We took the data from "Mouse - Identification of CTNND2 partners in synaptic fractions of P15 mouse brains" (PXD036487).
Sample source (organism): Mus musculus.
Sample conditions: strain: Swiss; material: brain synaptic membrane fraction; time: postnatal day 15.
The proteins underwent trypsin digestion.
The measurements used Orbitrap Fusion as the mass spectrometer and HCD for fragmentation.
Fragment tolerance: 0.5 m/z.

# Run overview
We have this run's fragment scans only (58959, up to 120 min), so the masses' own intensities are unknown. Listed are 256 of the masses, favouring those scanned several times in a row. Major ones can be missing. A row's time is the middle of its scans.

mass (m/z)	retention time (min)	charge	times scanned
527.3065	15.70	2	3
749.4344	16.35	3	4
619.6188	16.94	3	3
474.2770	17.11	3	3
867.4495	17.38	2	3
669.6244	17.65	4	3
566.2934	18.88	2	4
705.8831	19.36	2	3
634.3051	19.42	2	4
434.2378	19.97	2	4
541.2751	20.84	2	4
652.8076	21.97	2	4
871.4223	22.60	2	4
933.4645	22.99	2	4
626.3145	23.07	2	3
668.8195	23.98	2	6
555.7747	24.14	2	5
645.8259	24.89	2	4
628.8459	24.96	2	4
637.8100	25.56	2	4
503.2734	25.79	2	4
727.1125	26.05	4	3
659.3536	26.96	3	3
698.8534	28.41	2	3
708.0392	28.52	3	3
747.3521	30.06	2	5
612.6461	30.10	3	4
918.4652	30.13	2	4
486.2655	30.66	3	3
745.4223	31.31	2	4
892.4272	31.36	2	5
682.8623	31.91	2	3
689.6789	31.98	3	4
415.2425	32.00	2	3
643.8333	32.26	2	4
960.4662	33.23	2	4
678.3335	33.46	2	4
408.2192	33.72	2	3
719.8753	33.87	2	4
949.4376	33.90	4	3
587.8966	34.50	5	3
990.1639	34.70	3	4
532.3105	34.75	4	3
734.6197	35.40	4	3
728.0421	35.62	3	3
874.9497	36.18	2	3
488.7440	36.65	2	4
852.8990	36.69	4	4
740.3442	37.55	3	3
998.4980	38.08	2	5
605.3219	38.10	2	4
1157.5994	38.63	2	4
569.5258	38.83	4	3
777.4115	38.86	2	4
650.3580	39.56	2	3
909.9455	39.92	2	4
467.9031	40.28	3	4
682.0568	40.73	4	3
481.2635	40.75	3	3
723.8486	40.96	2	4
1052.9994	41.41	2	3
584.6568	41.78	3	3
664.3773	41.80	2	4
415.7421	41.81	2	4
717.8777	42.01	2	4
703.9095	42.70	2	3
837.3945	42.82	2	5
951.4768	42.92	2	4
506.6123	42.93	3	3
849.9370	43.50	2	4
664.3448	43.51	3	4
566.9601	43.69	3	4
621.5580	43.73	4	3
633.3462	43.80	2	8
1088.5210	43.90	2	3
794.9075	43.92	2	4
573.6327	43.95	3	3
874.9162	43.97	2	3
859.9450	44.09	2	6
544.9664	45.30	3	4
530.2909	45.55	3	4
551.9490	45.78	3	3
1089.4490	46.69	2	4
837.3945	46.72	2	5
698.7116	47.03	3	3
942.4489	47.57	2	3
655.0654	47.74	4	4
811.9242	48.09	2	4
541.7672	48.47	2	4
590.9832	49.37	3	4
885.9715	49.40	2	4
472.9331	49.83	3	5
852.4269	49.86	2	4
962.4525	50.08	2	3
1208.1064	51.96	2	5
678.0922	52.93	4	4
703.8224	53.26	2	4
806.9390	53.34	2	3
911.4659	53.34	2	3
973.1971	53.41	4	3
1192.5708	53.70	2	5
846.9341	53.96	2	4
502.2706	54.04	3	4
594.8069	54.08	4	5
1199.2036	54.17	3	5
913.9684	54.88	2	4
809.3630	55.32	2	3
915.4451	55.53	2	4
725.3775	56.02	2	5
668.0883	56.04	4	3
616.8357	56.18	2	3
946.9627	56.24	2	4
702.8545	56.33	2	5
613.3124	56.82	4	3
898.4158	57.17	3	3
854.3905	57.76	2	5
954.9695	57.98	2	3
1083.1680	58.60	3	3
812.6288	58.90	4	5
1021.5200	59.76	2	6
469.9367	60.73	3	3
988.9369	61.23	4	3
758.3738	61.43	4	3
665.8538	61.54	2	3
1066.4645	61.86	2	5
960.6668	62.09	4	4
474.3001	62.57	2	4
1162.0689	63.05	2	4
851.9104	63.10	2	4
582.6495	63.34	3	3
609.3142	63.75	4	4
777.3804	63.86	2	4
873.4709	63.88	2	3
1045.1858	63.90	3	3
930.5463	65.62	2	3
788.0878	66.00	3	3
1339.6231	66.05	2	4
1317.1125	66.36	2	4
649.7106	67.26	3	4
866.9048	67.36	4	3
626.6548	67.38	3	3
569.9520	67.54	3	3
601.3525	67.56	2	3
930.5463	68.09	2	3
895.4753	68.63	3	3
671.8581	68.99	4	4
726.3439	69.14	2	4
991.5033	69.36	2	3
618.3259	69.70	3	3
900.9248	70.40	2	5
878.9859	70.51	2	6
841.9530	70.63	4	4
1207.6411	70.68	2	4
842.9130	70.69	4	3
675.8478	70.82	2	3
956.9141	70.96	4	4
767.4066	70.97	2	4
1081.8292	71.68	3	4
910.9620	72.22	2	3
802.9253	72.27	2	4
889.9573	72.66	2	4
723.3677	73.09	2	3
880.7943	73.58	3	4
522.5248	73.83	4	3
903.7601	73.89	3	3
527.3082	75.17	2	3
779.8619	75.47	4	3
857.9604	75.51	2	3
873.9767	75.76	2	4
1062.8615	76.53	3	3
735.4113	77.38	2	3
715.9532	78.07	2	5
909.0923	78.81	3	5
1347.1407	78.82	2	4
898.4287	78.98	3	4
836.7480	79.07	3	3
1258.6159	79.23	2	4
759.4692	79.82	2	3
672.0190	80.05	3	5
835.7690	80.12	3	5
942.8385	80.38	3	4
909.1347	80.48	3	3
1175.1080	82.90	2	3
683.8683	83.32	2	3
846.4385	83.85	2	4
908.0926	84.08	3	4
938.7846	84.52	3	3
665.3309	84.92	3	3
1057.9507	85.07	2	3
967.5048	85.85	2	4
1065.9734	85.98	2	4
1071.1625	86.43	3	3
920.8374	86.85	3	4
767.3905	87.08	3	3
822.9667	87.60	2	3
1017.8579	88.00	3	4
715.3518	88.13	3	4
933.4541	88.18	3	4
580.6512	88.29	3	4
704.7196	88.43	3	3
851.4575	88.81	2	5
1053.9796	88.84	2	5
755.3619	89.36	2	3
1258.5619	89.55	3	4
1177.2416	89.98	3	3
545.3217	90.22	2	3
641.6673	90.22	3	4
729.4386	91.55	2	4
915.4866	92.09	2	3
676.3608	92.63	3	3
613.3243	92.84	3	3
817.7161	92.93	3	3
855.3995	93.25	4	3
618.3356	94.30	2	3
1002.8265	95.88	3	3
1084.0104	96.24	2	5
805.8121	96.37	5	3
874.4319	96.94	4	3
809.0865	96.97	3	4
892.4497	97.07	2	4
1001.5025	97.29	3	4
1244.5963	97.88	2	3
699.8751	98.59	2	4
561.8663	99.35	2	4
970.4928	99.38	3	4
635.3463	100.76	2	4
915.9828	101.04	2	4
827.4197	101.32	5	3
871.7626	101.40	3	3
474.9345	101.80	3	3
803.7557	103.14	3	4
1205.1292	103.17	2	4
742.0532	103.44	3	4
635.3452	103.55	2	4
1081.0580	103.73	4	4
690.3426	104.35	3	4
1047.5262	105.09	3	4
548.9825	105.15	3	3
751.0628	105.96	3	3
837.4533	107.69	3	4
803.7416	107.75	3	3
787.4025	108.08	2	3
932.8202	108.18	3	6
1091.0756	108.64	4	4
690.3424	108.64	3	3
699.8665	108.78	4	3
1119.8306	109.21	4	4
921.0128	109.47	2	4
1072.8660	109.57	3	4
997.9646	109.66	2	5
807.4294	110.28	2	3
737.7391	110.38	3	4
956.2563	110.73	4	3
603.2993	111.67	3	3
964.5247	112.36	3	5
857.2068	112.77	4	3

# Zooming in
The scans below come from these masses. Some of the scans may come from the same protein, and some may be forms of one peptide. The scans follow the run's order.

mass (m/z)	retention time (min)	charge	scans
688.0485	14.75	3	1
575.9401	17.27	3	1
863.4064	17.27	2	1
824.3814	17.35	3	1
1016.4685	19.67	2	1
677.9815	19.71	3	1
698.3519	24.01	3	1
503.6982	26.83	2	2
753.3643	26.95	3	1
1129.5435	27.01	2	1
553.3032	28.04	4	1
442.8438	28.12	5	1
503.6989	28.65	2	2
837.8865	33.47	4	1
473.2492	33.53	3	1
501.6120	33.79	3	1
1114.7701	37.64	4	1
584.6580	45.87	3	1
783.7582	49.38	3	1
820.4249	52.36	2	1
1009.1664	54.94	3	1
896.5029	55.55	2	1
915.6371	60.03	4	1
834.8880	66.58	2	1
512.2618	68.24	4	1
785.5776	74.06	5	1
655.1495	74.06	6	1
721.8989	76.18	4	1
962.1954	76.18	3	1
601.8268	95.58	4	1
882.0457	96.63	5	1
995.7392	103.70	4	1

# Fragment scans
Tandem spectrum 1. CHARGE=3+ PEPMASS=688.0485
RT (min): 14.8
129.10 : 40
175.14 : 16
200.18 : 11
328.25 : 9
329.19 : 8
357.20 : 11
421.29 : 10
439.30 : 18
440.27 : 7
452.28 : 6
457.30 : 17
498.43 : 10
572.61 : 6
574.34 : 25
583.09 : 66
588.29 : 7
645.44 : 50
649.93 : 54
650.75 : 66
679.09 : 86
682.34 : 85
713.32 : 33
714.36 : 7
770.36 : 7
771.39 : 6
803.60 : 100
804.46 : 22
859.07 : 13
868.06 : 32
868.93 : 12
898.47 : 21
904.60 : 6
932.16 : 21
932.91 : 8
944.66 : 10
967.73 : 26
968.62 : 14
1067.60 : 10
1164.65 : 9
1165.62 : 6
Best hit: KAKEPSEKPPEKPSKPER
Reliability: confident
Alternatives: -
Source protein: Microtubule-associated protein 1A (Map1a, Q9QYR6)
Annotation: 175.14: y1; 713.32: y6; 357.20: y6(2+); 421.29: y7(2+); 1067.60: y9; 1164.65: y10; 583.09: y10(2+); 803.60: y14(2+); 868.06: y15(2+); 932.16: y16(2+); 967.73: y17(2+); 645.44: y17(3+); 200.18: b2; 328.25: b3; 457.30: b4; 770.36: b7; 898.47: b8; 498.43: b9(2+); 944.66: b17(2+); 859.07: y15-H2O(2+); 439.30: b4-H2O; 682.34: parent-H2O(3+); 714.36: y6+i; 1165.62: y10+i

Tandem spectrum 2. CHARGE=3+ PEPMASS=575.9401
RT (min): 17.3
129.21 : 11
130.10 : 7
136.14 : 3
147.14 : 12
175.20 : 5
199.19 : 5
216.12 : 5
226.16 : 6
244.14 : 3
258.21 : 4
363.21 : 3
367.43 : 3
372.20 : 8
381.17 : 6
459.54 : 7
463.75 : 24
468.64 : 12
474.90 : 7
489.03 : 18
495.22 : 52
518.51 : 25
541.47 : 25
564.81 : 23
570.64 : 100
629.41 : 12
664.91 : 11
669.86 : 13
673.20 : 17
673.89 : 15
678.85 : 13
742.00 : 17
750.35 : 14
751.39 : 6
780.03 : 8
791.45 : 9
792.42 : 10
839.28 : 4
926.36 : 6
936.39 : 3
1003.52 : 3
Best hit: NEHSTVNGHYQNGIR
Reliability: confident
Alternatives: -
Source protein: 2-hydroxyacylsphingosine 1-beta-galactosyltransferase (Ugt8, Q64676)
Annotation: 175.20: y1; 459.54: y4; 750.35: y6; 742.00: y13(2+); 495.22: y13(3+); 244.14: b2; 489.03: b9(2+); 363.21: b3-H2O; 541.47: a5; 136.14: imm Y; 751.39: y6+i

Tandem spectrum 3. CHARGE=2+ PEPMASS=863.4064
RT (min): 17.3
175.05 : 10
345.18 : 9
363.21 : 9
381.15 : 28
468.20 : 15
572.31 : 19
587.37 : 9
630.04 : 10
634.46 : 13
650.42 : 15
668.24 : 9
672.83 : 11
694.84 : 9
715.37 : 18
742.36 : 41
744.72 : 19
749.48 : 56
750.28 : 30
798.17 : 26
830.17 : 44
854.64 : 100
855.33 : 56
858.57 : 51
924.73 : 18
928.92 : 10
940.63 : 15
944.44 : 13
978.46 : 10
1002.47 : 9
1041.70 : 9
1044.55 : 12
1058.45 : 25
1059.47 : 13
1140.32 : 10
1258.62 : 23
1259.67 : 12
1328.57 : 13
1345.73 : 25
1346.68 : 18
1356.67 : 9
Best hit: NEHSTVNGHYQNGIR
Reliability: confident
Alternatives: -
Source protein: 2-hydroxyacylsphingosine 1-beta-galactosyltransferase (Ugt8, Q64676)
Annotation: 175.05: y1; 345.18: y3; 587.37: y5; 944.44: y8; 1058.45: y9; 1258.62: y11; 630.04: y11(2+); 1345.73: y12; 381.15: b3; 468.20: b4; 668.24: b6; 634.46: b11(2+); 1328.57: y12-NH3; 363.21: b3-H2O; 650.42: b6-H2O; 854.64: parent-H2O(2+); 855.33: parent-NH3(2+); 1059.47: y9+i; 1259.67: y11+i; 1346.68: y12+i

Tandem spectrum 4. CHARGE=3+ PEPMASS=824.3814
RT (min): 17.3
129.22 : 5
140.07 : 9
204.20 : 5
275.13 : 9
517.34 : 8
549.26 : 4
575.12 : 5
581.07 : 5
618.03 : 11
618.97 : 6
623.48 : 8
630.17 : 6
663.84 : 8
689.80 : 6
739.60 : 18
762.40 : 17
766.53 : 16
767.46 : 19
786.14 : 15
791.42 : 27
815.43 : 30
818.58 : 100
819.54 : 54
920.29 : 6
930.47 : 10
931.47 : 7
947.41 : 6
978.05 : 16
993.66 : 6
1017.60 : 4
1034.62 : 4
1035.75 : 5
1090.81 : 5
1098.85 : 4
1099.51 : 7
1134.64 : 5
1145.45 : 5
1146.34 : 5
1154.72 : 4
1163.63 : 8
Best hit: QERKDEDDENGPKPNSDLEAGK
Reliability: fairly confident
Alternatives: -
Source protein: Sodium channel protein type 2 subunit alpha (Scn2a, B1AWN6)
Annotation: 204.20: y2; 275.13: y3; 517.34: y5; 930.47: y9; 663.84: y13(2+); 786.14: y15(2+); 1145.45: b9; 630.17: b10(2+); 920.29: b16(2+); 978.05: b17(2+); 1034.62: b18(2+); 1134.64: b20(2+); 815.43: y8-H2O; 762.40: b13-H2O(2+); 818.58: parent-H2O(3+); 931.47: y9+i

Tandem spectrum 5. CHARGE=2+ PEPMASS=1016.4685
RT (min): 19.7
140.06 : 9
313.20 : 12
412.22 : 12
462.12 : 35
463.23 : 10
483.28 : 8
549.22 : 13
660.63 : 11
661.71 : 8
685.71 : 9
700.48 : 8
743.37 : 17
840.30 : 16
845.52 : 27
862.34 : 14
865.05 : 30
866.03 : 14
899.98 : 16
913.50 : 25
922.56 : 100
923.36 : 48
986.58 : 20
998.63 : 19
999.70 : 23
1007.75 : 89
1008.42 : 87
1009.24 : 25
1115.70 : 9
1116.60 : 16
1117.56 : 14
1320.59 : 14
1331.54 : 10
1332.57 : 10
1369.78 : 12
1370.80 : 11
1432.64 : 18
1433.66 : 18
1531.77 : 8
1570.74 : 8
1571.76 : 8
Best hit: STPSQVTSEEKDGHSPMSK
Reliability: confident
Alternatives: -
Source protein: Microtubule-associated protein 1A (Map1a, Q9QYR6)
Annotation: 462.12: y4; 549.22: y5; 743.37: y7; 986.58: y9; 1115.70: y10; 1331.54: y12; 1432.64: y13; 1531.77: y14; 922.56: y17(2+); 1570.74: b15; 899.98: b17(2+); 840.30: y8-H2O; 865.05: y16-H2O(2+); 913.50: y17-H2O(2+); 483.28: b5-H2O; 1007.75: parent-H2O(2+); 1008.42: parent-NH3(2+); 463.23: y4+i; 1332.57: y12+i; 1433.66: y13+i; 1571.76: b15+i

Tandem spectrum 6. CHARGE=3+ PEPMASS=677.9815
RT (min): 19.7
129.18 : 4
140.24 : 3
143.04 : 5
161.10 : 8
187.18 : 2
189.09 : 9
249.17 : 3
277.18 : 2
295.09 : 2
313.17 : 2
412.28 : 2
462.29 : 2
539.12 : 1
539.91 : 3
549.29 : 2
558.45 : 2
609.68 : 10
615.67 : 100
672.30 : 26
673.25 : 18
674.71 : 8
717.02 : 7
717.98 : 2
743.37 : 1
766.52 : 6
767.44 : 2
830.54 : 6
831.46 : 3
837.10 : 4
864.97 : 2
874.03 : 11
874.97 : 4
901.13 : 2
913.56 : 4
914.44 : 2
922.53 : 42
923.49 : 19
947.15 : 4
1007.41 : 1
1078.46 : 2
Same neutral mass as scan 5, in a different charge state and at about the same time. The peaks in common include that scan's y4, y5, y7 and y17(2+).
Best hit: STPSQVTSEEKDGHSPMSK
Reliability: confident
Alternatives: -
Source protein: Microtubule-associated protein 1A (Map1a, Q9QYR6)
Annotation: 462.29: y4; 549.29: y5; 743.37: y7; 717.02: y13(2+); 766.52: y14(2+); 830.54: y15(2+); 874.03: y16(2+); 922.53: y17(2+); 615.67: y17(3+); 189.09: b2; 129.18: y1-H2O; 864.97: y16-H2O(2+); 913.56: y17-H2O(2+); 161.10: a2; 609.68: y17-H2O(3+) or y17-NH3(3+); 672.30: parent-H2O(3+)

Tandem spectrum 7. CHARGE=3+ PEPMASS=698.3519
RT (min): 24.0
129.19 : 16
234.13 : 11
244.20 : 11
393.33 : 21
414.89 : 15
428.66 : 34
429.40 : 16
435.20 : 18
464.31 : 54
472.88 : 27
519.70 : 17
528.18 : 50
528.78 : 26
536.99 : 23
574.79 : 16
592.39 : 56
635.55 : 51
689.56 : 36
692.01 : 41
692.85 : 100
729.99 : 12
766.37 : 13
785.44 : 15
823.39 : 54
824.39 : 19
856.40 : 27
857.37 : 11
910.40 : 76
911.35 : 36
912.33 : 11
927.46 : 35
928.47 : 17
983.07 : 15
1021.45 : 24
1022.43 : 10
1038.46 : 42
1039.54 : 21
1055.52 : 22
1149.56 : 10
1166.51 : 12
Best hit: KNRSDIAAAQQSGMSLSNSK
Reliability: confident
Alternatives: -
Source protein: Septin 8 (Septin8, B1AQZ0)
Annotation: 234.13: y2; 435.20: y4; 766.37: y7; 823.39: y8; 910.40: y9; 1038.46: y10; 1166.51: y11; 983.07: y19(2+); 785.44: b7; 393.33: b7(2+); 856.40: b8; 428.66: b8(2+); 927.46: b9; 464.31: b9(2+); 1055.52: b10; 528.18: b10(2+); 592.39: b11(2+); 729.99: b14(2+); 1021.45: y10-NH3; 574.79: y11-H2O(2+); 635.55: b12(2+) or y6; 824.39: y8+i; 857.37: b8+i; 911.35: y9+i; 928.47: b9+i; 1022.43: y10-NH3+i; 1039.54: y10+i

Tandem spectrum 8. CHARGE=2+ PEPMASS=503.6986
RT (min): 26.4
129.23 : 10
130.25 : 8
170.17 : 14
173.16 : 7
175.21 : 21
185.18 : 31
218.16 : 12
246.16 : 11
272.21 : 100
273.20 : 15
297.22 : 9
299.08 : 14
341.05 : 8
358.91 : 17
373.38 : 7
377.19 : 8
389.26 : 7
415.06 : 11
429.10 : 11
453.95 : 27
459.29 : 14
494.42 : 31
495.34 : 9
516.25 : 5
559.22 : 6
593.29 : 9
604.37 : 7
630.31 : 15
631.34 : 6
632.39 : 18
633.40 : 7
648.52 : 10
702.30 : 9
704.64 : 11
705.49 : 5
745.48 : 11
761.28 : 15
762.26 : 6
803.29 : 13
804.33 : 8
Best hit: ESCGDGPDAR
Reliability: fairly confident
Alternatives: -
Source protein: Kinesin-like protein KIF27 (Kif27, Q7M6Z4)
Annotation: 175.21: y1; 246.16: y2; 630.31: y6; 377.19: b4; 761.28: b8; 494.42: parent-H2O(2+); 631.34: y6+i; 762.26: b8+i

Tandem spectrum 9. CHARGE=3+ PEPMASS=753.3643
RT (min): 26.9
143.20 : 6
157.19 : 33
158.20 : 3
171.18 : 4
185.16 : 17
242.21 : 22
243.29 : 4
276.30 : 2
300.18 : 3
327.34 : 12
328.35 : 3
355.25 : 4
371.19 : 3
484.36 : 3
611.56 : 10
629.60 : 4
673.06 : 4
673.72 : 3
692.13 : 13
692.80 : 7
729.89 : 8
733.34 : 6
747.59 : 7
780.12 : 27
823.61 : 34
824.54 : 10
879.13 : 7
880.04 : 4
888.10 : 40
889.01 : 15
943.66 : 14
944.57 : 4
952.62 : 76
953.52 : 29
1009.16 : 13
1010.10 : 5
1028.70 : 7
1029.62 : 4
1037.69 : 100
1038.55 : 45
Best hit: ALGLEESPEEEGKAREQEEK
Reliability: fairly confident
Alternatives: -
Source protein: Microtubule-associated protein 1A (Map1a, Q9QYR6)
Annotation: 276.30: y2; 780.12: y13(2+); 823.61: y14(2+); 888.10: y15(2+); 952.62: y16(2+); 1009.16: y17(2+); 1037.69: y18(2+); 692.13: y18(3+); 729.89: y19(3+); 185.16: b2; 242.21: b3; 355.25: b4; 484.36: b5; 879.13: y15-H2O(2+); 943.66: y16-H2O(2+); 1028.70: y18-H2O(2+); 157.19: a2; 327.34: a4; 747.59: parent-H2O(3+)

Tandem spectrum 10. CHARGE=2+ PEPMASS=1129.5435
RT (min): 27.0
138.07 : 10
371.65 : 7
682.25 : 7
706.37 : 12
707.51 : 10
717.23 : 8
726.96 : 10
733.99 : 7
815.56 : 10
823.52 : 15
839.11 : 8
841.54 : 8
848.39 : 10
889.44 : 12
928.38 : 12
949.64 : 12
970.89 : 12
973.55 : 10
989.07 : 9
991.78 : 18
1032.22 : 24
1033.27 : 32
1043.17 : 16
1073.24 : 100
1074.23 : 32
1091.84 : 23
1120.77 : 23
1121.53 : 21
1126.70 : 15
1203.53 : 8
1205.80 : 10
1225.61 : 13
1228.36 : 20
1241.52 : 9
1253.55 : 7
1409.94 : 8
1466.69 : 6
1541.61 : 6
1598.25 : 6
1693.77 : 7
Best hit: ALGLEESPEEEGKAREQEEK
Reliability: fairly confident
Alternatives: -
Source protein: Microtubule-associated protein 1A (Map1a, Q9QYR6)
Annotation: 889.44: y7; 1203.53: y10; 823.52: y14(2+); 1241.52: b12; 1541.61: y13-NH3; 682.25: b7-H2O; 1120.77: parent-H2O(2+)

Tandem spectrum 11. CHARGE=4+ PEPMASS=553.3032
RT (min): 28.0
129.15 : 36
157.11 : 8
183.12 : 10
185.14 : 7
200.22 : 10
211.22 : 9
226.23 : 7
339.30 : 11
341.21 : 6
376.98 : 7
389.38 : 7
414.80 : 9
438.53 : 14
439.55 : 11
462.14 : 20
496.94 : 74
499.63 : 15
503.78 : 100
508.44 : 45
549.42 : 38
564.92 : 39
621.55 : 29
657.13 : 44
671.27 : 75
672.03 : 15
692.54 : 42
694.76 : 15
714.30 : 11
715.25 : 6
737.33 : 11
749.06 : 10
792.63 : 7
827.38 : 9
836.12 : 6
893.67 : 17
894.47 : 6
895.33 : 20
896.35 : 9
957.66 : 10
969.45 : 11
Best hit: KAPQDSSLAAILHQHQGRPR
Reliability: confident
Alternatives: -
Source protein: Transmembrane and coiled-coil domains protein 2 (Tmcc2, Q80W04)
Annotation: 508.44: y8(2+); 564.92: y9(2+); 621.55: y10(2+); 657.13: y11(2+); 438.53: y11(3+); 692.54: y12(2+); 462.14: y12(3+); 749.06: y13(2+); 792.63: y14(2+); 836.12: y15(2+); 893.67: y16(2+); 957.66: y17(2+); 671.27: y18(3+); 694.76: y19(3+); 200.22: b2; 714.30: b7; 827.38: b8; 969.45: b10; 157.11: y1-H2O; 183.12: b2-NH3; 715.25: b7+i

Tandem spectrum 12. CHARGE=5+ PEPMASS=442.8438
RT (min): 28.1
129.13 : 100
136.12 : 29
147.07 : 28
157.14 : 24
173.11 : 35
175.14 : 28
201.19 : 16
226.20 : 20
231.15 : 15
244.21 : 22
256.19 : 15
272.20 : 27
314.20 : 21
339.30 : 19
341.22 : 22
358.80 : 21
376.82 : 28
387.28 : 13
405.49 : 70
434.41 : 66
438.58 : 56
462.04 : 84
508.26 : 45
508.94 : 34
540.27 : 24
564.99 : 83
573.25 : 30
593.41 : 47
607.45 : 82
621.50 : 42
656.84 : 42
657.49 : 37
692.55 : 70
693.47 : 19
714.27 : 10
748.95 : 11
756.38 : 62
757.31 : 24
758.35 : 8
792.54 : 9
Same neutral mass as scan 11, in a different charge state and at about the same time. Shared peaks include that scan's y9(2+), y10(2+), y11(2+), y11(3+), y12(2+), y12(3+), y13(2+) and y14(2+).
Best hit: KAPQDSSLAAILHQHQGRPR
Reliability: confident
Alternatives: -
Source protein: Transmembrane and coiled-coil domains protein 2 (Tmcc2, Q80W04)
Annotation: 175.14: y1; 272.20: y2; 508.26: y8(2+); 564.99: y9(2+); 621.50: y10(2+); 656.84: y11(2+); 438.58: y11(3+); 692.55: y12(2+); 462.04: y12(3+); 748.95: y13(2+); 792.54: y14(2+); 540.27: b5; 314.20: b6(2+); 714.27: b7; 157.14: y1-H2O

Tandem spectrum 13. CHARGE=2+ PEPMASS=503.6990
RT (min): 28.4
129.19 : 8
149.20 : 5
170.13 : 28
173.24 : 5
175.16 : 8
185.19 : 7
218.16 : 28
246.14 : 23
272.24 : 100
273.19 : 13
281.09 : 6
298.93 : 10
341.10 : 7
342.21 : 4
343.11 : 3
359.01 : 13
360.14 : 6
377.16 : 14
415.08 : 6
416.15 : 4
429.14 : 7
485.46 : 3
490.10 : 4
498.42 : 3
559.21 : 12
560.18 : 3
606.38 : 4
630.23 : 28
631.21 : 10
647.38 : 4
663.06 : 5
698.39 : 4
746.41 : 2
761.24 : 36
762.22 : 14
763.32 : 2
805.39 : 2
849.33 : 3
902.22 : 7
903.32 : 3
Same precursor as scan 8, but 2 min later. Recurring here: scan 8's b4, b8, y1, y2 and y6.
Best hit: ESCGDGPDAR
Reliability: fairly confident
Alternatives: -
Source protein: Kinesin-like protein KIF27 (Kif27, Q7M6Z4)
Annotation: 175.16: y1; 246.14: y2; 630.23: y6; 377.16: b4; 761.24: b8; 359.01: b4-H2O; 631.21: y6+i; 762.22: b8+i

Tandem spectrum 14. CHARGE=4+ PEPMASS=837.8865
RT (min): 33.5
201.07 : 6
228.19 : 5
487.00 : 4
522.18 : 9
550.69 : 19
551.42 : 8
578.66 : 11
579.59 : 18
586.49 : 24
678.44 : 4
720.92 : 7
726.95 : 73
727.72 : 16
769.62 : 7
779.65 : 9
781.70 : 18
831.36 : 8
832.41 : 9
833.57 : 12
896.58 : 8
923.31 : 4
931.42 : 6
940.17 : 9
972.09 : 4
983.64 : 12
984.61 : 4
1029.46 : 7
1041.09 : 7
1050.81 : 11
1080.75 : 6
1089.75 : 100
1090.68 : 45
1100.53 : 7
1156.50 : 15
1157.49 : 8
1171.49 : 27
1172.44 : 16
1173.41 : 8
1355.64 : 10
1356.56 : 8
Best hit: AEGEREGEGGAGAPDSSSFSSKVPEVTESHTTR
Reliability: fairly confident
Alternatives: -
Source protein: Microtubule-associated protein 1A (Map1a, Q9QYR6)
Annotation: 831.36: y7; 1156.50: y10; 578.66: y10(2+); 1041.09: y19(2+); 1089.75: y20(2+); 769.62: y22(3+); 201.07: b2; 487.00: b10(2+); 522.18: b11(2+); 1100.53: b12; 550.69: b12(2+); 1171.49: b13; 586.49: b13(2+); 1355.64: a15; 726.95: y20(3+) or b16-H2O(2+); 779.65: b17(2+) or y14(2+); 896.58: y16(2+) or b19(2+); 940.17: y17(2+) or b20(2+); 983.64: y18(2+) or b21(2+); 833.57: parent-H2O(4+); 1157.49: y10+i; 1172.44: b13+i

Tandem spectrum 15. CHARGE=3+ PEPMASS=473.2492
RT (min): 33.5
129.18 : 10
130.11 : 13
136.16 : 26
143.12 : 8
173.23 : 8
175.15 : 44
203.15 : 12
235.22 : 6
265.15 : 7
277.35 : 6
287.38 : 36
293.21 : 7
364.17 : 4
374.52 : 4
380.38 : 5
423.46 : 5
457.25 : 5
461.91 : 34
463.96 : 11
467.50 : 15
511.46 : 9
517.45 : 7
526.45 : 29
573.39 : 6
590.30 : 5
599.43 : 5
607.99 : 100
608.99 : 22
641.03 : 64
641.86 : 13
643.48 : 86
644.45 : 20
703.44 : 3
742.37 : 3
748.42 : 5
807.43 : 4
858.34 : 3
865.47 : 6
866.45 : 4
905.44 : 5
Best hit: EASLYSPPSTLPR
Reliability: tentative
Alternatives: -
Source protein: Semaphorin-6D (Sema6d, Q76KF0), if the peptide is right
Annotation: 175.15: y1; 573.39: y5; 287.38: y5(2+); 748.42: b7; 423.46: b8(2+); 517.45: b10(2+); 173.23: a2; 467.50: parent-H2O(3+); 136.16: imm Y

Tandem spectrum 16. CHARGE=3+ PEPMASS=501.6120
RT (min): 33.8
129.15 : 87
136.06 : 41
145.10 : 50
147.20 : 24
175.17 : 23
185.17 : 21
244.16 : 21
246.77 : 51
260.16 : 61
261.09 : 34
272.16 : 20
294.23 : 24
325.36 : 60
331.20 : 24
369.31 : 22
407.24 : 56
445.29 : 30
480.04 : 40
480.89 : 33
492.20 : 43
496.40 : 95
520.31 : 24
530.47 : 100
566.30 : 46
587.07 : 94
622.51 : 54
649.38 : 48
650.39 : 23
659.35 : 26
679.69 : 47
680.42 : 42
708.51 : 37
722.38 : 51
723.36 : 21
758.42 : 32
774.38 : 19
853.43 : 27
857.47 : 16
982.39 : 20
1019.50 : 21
Best hit: SGDALTTVVVKQER
Reliability: confident
Alternatives: -
Source protein: Smad nuclear-interacting protein 1 (Snip1, Q8BIZ6)
Annotation: 175.17: y1; 659.35: y5; 758.42: y6; 857.47: y7; 480.04: y8(2+); 530.47: y9(2+); 587.07: y10(2+); 622.51: y11(2+); 679.69: y12(2+); 708.51: y13(2+); 145.10: b2; 260.16: b3; 331.20: b4

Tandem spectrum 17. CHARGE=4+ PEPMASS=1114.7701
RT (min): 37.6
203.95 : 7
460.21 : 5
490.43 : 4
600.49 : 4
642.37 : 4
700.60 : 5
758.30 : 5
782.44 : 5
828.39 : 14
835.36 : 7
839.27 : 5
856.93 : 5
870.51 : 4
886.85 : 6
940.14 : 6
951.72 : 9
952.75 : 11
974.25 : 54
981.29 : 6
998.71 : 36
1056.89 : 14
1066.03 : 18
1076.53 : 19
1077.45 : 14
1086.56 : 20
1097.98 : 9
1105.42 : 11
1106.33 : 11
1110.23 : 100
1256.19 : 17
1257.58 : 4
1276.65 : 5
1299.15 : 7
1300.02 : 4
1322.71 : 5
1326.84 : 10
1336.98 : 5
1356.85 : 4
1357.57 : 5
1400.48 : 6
Best hit: no peptide assigned

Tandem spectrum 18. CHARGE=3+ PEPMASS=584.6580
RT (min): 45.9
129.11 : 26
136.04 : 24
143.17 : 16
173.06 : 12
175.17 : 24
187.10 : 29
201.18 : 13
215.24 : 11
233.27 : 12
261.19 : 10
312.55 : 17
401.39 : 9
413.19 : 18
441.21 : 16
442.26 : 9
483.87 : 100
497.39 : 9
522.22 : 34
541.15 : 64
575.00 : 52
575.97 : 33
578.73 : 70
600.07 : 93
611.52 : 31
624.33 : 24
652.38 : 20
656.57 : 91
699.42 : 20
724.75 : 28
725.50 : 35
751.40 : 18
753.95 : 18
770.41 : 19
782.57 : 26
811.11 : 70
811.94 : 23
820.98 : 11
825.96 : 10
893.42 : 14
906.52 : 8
Best hit: MGDHIIRTEQGLLLR
Reliability: confident
Alternatives: -
Source protein: Semaphorin-3A (Sema3a, O08665)
Annotation: 175.17: y1; 401.39: y3; 201.18: y3(2+); 699.42: y6; 600.07: y10(2+); 656.57: y11(2+); 483.87: y12(3+); 782.57: y13(2+); 522.22: y13(3+); 811.11: y14(2+); 541.15: y14(3+); 441.21: b4; 497.39: y4-NH3; 906.52: b8-H2O; 413.19: a4; 724.75: y12(2+) or b13-NH3(2+); 578.73: parent-H2O(3+)

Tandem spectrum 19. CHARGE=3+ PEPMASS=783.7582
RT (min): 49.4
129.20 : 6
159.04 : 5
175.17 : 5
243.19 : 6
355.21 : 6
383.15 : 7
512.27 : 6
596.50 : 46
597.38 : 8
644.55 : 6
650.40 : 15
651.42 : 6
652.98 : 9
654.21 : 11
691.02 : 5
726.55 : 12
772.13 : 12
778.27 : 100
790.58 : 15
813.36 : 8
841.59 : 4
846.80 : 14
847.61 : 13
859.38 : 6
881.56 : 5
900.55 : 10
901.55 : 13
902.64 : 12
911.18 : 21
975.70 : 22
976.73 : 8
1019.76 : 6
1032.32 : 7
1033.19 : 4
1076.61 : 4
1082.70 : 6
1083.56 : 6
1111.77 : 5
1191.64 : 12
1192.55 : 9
Best hit: QGTLEQLQFIPGHHLPQHLR
Reliability: confident
Alternatives: -
Source protein: Protein shisa-7 (Shisa7, Q8C3Q5)
Annotation: 175.17: y1; 650.40: y5; 900.55: y7; 1191.64: y10; 596.50: y10(2+); 652.98: y11(2+); 726.55: y12(2+); 790.58: y13(2+); 846.80: y14(2+); 911.18: y15(2+); 975.70: y16(2+); 1032.32: y17(2+); 1082.70: y18(2+); 1076.61: y9-H2O; 383.15: b4-NH3; 512.27: b5-NH3; 881.56: b8-NH3; 841.59: b15-H2O(2+); 651.42: y5+i; 1192.55: y10+i

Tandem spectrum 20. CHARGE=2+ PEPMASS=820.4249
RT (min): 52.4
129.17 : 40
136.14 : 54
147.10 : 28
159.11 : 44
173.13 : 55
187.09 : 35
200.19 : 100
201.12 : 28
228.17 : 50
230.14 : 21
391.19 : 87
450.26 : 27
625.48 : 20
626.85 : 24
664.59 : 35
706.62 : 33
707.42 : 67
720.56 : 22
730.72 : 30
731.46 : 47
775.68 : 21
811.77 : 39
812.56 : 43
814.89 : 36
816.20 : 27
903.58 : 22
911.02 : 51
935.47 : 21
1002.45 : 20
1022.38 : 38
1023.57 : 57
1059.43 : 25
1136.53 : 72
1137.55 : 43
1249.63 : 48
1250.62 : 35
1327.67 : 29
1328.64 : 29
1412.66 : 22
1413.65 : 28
Best hit: NLYINSELQDFRK
Reliability: confident
Alternatives: -
Source protein: Slit homolog 2 protein (Slit2, Q9R1B9)
Annotation: 147.10: y1; 450.26: y3; 935.47: y7; 1022.38: y8; 1136.53: y9; 1249.63: y10; 625.48: y10(2+); 1412.66: y11; 228.17: b2; 391.19: b3; 129.17: y1-H2O; 200.19: a2; 811.77: parent-H2O(2+); 136.14: imm Y; 1137.55: y9+i; 1250.62: y10+i

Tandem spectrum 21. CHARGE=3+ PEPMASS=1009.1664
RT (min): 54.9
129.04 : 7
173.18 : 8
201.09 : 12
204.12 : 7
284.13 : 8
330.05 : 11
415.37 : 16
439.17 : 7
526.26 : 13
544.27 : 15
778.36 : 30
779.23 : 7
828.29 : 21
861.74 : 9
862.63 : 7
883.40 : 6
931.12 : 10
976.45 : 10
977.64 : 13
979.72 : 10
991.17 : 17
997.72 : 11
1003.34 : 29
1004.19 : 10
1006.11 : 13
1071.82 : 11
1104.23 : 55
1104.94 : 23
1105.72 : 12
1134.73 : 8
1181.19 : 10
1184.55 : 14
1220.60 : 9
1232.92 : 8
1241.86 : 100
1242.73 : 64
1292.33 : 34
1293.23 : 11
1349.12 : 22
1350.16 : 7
Best hit: EAELTPENIAAAREESEPEVKEDVIEK
Reliability: fairly confident
Alternatives: -
Source protein: Microtubule-associated protein 1A (Map1a, Q9QYR6)
Annotation: 979.72: y17(2+); 1071.82: y19(2+); 1241.86: y22(2+); 828.29: y22(3+); 1292.33: y23(2+); 861.74: y23(3+); 1349.12: y24(2+); 201.09: b2; 330.05: b3; 544.27: b5; 997.72: b9; 129.04: y1-H2O; 1006.11: y18-H2O(2+); 526.26: b5-H2O; 173.18: a2; 1184.55: y21-NH3(2+) or y21-H2O(2+); 1003.34: parent-H2O(3+)

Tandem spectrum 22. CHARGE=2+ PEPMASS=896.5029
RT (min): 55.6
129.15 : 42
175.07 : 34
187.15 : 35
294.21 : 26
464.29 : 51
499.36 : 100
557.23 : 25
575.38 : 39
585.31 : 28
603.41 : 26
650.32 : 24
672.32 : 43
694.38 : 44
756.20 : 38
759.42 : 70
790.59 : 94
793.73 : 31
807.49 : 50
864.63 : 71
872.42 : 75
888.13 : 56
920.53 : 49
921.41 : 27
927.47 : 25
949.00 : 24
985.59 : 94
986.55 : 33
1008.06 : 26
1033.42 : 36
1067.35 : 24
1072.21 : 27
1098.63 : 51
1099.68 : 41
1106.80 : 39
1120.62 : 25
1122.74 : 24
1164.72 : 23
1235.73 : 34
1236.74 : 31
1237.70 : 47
Best hit: LVSQEHLLLSSPEALR
Reliability: confident
Alternatives: -
Source protein: Protein shisa-7 (Shisa7, Q8C3Q5)
Annotation: 175.07: y1; 585.31: y5; 672.32: y6; 759.42: y7; 872.42: y8; 985.59: y9; 1098.63: y10; 1235.73: y11; 790.59: y14(2+); 557.23: b5; 694.38: b6; 807.49: b7; 920.53: b8; 1120.62: b10; 921.41: b8+i; 986.55: y9+i; 1099.68: y10+i; 1236.74: y11+i

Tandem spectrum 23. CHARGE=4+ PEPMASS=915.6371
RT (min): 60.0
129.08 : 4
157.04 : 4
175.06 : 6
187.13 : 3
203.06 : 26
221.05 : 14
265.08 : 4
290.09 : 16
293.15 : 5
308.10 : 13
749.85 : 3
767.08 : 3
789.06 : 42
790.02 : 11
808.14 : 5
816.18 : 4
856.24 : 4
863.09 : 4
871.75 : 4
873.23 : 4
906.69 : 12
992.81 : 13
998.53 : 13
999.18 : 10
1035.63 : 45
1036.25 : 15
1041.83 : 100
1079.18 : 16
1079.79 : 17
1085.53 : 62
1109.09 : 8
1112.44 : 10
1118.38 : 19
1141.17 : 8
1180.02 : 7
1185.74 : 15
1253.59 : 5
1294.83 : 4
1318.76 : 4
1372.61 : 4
Best hit: EYVLLHESSDTSELDRKEDEDDEEEEMVSDS
Reliability: fairly confident
Alternatives: -
Source protein: Smad nuclear-interacting protein 1 (Snip1, Q8BIZ6)
Annotation: 221.05: y2; 308.10: y3; 1085.53: y18(2+); 767.08: y19(3+); 293.15: b2; 749.85: b19(3+); 998.53: b25(3+); 1041.83: b26(3+); 1118.38: b28(3+); 1185.74: b30(3+); 203.06: y2-H2O; 290.09: y3-H2O; 1036.25: y9-H2O; 1035.63: b26-H2O(3+); 265.08: a2

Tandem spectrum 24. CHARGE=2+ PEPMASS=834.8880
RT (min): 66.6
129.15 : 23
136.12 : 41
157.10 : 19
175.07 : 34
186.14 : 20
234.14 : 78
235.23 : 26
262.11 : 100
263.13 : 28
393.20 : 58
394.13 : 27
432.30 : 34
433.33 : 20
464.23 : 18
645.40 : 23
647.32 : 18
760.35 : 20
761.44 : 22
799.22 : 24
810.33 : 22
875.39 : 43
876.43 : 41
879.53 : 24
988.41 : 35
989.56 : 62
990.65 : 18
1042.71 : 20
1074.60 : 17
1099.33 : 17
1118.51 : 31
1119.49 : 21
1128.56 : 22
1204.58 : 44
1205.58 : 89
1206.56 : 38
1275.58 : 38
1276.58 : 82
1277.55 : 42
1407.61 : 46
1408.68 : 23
Best hit: no confident match

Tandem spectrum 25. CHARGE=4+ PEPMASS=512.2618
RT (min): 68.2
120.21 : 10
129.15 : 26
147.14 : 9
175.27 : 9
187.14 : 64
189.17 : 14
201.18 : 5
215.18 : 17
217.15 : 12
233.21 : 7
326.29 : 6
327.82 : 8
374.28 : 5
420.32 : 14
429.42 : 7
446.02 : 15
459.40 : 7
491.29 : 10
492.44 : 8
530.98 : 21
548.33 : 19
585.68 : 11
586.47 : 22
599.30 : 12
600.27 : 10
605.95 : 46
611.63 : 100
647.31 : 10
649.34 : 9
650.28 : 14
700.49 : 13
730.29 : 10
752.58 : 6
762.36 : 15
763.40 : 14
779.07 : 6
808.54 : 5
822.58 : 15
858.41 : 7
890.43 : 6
Best hit: DVLRDMQQGLKDVGANMR
Reliability: confident
Alternatives: -
Source protein: Transmembrane and coiled-coil domains protein 2 (Tmcc2, Q80W04)
Annotation: 175.27: y1; 420.32: y3; 491.29: y4; 548.33: y5; 647.31: y6; 762.36: y7; 890.43: y8; 446.02: y8(2+); 530.98: y10(2+); 611.63: y16(3+); 215.18: b2; 599.30: b5; 730.29: b6; 858.41: b7; 700.49: b12(2+); 187.14: a2

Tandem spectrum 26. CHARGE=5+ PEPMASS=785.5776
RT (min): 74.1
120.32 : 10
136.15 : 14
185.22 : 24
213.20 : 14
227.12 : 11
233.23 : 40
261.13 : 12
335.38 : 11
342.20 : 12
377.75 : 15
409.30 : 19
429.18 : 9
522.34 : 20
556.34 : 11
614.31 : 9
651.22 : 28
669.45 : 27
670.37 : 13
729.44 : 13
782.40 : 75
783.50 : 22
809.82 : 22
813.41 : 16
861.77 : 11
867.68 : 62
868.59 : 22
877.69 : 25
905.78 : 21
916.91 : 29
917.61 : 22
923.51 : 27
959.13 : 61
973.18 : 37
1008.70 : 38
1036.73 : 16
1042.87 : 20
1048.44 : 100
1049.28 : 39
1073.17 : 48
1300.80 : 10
Best hit: FISAHLIPESDNPEDDKVYFFFRENAIDGEHSGK
Reliability: fairly confident
Alternatives: -
Source protein: Semaphorin-3A (Sema3a, O08665)
Annotation: 614.31: y6; 729.44: y7; 877.69: y15(2+); 959.13: y16(2+); 1300.80: y22(2+); 867.68: y22(3+); 905.78: y23(3+); 973.18: y25(3+); 1048.44: y27(3+); 261.13: b2; 556.34: b5; 669.45: b6; 335.38: b6(2+); 923.51: b23(3+); 233.23: a2; 1008.70: y17(2+) or b9; 136.15: imm Y; 670.37: b6+i

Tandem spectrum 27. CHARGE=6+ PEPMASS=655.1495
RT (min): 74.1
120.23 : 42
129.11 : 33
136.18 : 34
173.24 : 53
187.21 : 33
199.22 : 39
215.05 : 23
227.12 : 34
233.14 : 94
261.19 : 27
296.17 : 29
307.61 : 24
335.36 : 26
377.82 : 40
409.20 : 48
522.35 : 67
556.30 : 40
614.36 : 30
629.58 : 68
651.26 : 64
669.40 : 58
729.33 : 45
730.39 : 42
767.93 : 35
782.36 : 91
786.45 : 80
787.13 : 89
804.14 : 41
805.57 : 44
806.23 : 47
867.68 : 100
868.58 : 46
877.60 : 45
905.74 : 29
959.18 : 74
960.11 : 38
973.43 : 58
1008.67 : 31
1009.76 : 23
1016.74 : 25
Best hit: FISAHLIPESDNPEDDKVYFFFRENAIDGEHSGK at M+2
Reliability: fairly confident
Alternatives: -
Source protein: Semaphorin-3A (Sema3a, O08665)
Annotation: 215.05: y4(2+); 614.36: y6; 307.61: y6(2+); 729.33: y7; 804.14: y14(2+); 877.60: y15(2+); 959.18: y16(2+); 867.68: y22(3+); 905.74: y23(3+); 261.19: b2; 556.30: b5; 669.40: b6; 335.36: b6(2+); 782.36: b7; 129.11: y1-H2O; 233.14: a2; 1008.67: y17(2+) or b9; 120.23: imm F; 136.18: imm Y

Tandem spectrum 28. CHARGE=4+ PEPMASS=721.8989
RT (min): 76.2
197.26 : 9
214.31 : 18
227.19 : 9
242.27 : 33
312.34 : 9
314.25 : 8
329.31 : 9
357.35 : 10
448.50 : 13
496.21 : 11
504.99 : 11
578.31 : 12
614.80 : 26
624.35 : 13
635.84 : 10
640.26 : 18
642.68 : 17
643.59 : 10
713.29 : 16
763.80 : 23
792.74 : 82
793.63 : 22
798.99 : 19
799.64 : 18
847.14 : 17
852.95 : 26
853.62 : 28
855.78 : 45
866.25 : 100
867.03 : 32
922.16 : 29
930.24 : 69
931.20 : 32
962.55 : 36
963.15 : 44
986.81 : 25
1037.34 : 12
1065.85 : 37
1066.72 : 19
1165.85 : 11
Best hit: QLSPESLGTLQFGELSLGKEEKGPLVK
Reliability: fairly confident
Alternatives: -
Source protein: Microtubule-associated protein 1A (Map1a, Q9QYR6)
Annotation: 763.80: y14(2+); 792.74: y15(2+); 866.25: y16(2+); 930.24: y17(2+); 986.81: y18(2+); 1037.34: y19(2+); 1065.85: y20(2+); 1165.85: y22(2+); 852.95: y24(3+); 242.27: b2; 329.31: b3; 624.35: b6-H2O or y6-NH3

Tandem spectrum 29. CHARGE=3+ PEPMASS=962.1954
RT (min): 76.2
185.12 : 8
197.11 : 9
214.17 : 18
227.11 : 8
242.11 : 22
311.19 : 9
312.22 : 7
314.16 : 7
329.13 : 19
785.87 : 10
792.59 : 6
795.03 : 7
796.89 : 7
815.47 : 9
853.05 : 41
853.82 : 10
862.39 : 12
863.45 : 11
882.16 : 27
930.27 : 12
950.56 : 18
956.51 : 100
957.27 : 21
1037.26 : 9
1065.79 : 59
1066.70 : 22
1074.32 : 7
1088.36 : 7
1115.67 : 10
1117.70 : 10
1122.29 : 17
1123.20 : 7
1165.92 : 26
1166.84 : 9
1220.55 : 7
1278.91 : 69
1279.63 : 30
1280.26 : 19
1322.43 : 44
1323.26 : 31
Same neutral mass as scan 28, in a different charge state and at about the same time. The peaks in common include that scan's b2, b3, y17(2+), y19(2+), y20(2+), y22(2+) and y24(3+).
Best hit: QLSPESLGTLQFGELSLGKEEKGPLVK
Reliability: fairly confident
Alternatives: -
Source protein: Microtubule-associated protein 1A (Map1a, Q9QYR6)
Annotation: 930.27: y17(2+); 1037.26: y19(2+); 1065.79: y20(2+); 1122.29: y21(2+); 1165.92: y22(2+); 1278.91: y24(2+); 853.05: y24(3+); 1322.43: y25(2+); 882.16: y25(3+); 242.11: b2; 329.13: b3; 311.19: b3-H2O; 214.17: a2; 956.51: parent-H2O(3+)

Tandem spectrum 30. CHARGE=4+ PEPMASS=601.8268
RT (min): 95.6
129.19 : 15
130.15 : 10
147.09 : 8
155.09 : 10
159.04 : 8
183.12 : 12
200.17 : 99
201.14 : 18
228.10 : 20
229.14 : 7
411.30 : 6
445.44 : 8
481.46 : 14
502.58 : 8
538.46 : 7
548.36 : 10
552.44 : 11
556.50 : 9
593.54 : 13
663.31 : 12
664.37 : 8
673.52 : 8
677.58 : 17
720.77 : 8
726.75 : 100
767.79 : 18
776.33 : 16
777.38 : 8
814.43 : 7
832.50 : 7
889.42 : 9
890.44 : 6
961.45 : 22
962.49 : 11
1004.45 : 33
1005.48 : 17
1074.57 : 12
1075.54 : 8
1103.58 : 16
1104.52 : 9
Best hit: NIFSGRLTAVELVDILDHYTK
Reliability: confident
Alternatives: -
Source protein: 2-hydroxyacylsphingosine 1-beta-galactosyltransferase (Ugt8, Q64676)
Annotation: 147.09: y1; 411.30: y3; 548.36: y4; 663.31: y5; 776.33: y6; 1004.45: y8; 502.58: y8(2+); 1103.58: y9; 552.44: y9(2+); 673.52: y11(2+); 677.58: y18(3+); 726.75: y19(3+); 228.10: b2; 200.17: a2; 889.42: y7 or b8; 777.38: y6+i; 1005.48: y8+i; 1104.52: y9+i

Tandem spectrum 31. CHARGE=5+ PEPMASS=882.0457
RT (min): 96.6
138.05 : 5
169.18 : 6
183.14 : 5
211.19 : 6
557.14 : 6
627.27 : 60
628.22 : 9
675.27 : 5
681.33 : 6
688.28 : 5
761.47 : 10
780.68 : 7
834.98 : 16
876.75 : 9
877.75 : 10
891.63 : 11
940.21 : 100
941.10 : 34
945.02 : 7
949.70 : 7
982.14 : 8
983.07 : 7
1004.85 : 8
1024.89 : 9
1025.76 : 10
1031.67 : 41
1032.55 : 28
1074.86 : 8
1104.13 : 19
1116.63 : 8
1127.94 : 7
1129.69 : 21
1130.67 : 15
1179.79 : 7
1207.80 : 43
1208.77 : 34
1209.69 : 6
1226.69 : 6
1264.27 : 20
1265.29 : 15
Best hit: AFLSHGGLNSIFETMYHGVPVVGIPLFGDHYDTMTRVQAK at M+1
Reliability: fairly confident
Alternatives: -
Source protein: 2-hydroxyacylsphingosine 1-beta-galactosyltransferase (Ugt8, Q64676)
Annotation: 675.27: y11(2+); 761.47: y13(2+); 834.98: y14(2+); 891.63: y15(2+); 940.21: y16(2+); 1024.89: y18(2+); 1074.86: y19(2+); 982.14: b18(2+); 1031.67: b19(2+); 1129.69: b21(2+); 1207.80: b23(2+); 1264.27: b24(2+); 1226.69: b12-H2O

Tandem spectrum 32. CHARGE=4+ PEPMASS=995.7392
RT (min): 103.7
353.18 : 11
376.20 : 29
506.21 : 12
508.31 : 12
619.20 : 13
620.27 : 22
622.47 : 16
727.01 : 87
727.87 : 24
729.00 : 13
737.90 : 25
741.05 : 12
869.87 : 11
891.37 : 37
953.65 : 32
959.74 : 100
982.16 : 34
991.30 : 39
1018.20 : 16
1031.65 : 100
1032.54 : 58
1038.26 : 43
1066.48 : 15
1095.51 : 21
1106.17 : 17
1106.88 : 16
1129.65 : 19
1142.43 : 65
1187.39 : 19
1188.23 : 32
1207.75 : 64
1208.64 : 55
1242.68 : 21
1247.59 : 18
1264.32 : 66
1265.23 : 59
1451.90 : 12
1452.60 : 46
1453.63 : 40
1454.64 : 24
Best hit: AFLSHGGLNSIFETMYHGVPVVGIPLFGDHYDTMTR at M+1
Reliability: fairly confident
Alternatives: -
Source protein: 2-hydroxyacylsphingosine 1-beta-galactosyltransferase (Ugt8, Q64676)
Annotation: 508.31: y4; 1038.26: y8; 1095.51: y9; 1242.68: y10; 1452.60: y12; 727.01: y12(2+); 959.74: y17(2+); 1106.17: y20(2+); 1066.48: y28(3+); 953.65: b17(2+); 982.16: b18(2+); 1031.65: b19(2+); 1129.65: b21(2+); 1207.75: b23(2+); 1264.32: b24(2+); 737.90: b14(2+) or y20(3+); 991.30: parent-H2O(4+); 1453.63: y12+i

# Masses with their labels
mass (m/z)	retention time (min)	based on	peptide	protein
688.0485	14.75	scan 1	KAKEPSEKPPEKPSKPER	Map1a
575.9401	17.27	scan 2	NEHSTVNGHYQNGIR	Ugt8
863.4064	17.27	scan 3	NEHSTVNGHYQNGIR	Ugt8
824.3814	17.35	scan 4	QERKDEDDENGPKPNSDLEAGK	Scn2a
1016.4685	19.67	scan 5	STPSQVTSEEKDGHSPMSK	Map1a
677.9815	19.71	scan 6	STPSQVTSEEKDGHSPMSK	Map1a
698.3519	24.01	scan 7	KNRSDIAAAQQSGMSLSNSK	Septin8
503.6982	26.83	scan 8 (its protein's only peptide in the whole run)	ESCGDGPDAR	Kif27 (rests on one peptide)
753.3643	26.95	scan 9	ALGLEESPEEEGKAREQEEK	Map1a
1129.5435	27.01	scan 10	ALGLEESPEEEGKAREQEEK	Map1a
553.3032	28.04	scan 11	KAPQDSSLAAILHQHQGRPR	Tmcc2
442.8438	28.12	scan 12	KAPQDSSLAAILHQHQGRPR	Tmcc2
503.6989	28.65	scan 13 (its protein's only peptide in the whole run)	ESCGDGPDAR	Kif27 (rests on one peptide)
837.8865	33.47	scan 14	AEGEREGEGGAGAPDSSSFSSKVPEVTESHTTR	Map1a
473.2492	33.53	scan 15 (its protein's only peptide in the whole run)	EASLYSPPSTLPR (uncertain)	Sema6d, if the peptide is right (rests on one peptide)
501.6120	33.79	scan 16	SGDALTTVVVKQER	Snip1
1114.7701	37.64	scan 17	no label	-
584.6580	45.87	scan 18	MGDHIIRTEQGLLLR	Sema3a
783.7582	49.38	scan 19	QGTLEQLQFIPGHHLPQHLR	Shisa7
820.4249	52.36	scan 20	NLYINSELQDFRK	Slit2
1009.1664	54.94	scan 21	EAELTPENIAAAREESEPEVKEDVIEK	Map1a
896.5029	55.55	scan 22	LVSQEHLLLSSPEALR	Shisa7
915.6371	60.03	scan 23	EYVLLHESSDTSELDRKEDEDDEEEEMVSDS	Snip1
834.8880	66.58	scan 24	no label	-
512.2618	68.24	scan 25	DVLRDMQQGLKDVGANMR	Tmcc2
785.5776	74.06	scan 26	FISAHLIPESDNPEDDKVYFFFRENAIDGEHSGK	Sema3a
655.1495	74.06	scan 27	FISAHLIPESDNPEDDKVYFFFRENAIDGEHSGK at M+2	Sema3a
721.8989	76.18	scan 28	QLSPESLGTLQFGELSLGKEEKGPLVK	Map1a
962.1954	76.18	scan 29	QLSPESLGTLQFGELSLGKEEKGPLVK	Map1a
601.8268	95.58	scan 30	NIFSGRLTAVELVDILDHYTK	Ugt8
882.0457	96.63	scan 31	AFLSHGGLNSIFETMYHGVPVVGIPLFGDHYDTMTRVQAK at M+1	Ugt8
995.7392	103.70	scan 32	AFLSHGGLNSIFETMYHGVPVVGIPLFGDHYDTMTR at M+1	Ugt8

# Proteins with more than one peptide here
- Scans 1, 5, 6, 9, 10, 14, 21, 28 and 29: 6 peptides of Microtubule-associated protein 1A (Map1a, Q9QYR6). These scans cover residues 362-379, 629-655, 1203-1229, 1600-1619, 1883-1915 and 2623-2641 of its 2776 residues.
- Scans 2, 3, 30, 31 and 32: 4 peptides of 2-hydroxyacylsphingosine 1-beta-galactosyltransferase (Ugt8, Q64676). These scans cover residues 92-112, 354-393 and 510-524 of its 541 residues.
- Scans 11, 12 and 25: 2 peptides of Transmembrane and coiled-coil domains protein 2 (Tmcc2, Q80W04). These scans cover residues 195-214 and 372-389 of its 706 residues.
- Scans 16 and 23: 2 peptides of Smad nuclear-interacting protein 1 (Snip1, Q8BIZ6). These scans cover residues 18-31 and 353-383 of its 383 residues.
- Scans 18, 26 and 27: 2 peptides of Semaphorin-3A (Sema3a, O08665). These scans cover residues 226-259 and 624-638 of its 772 residues.
- Scans 19 and 22: 2 peptides of Protein shisa-7 (Shisa7, Q8C3Q5). These scans cover residues 428-443 and 530-549 of its 558 residues.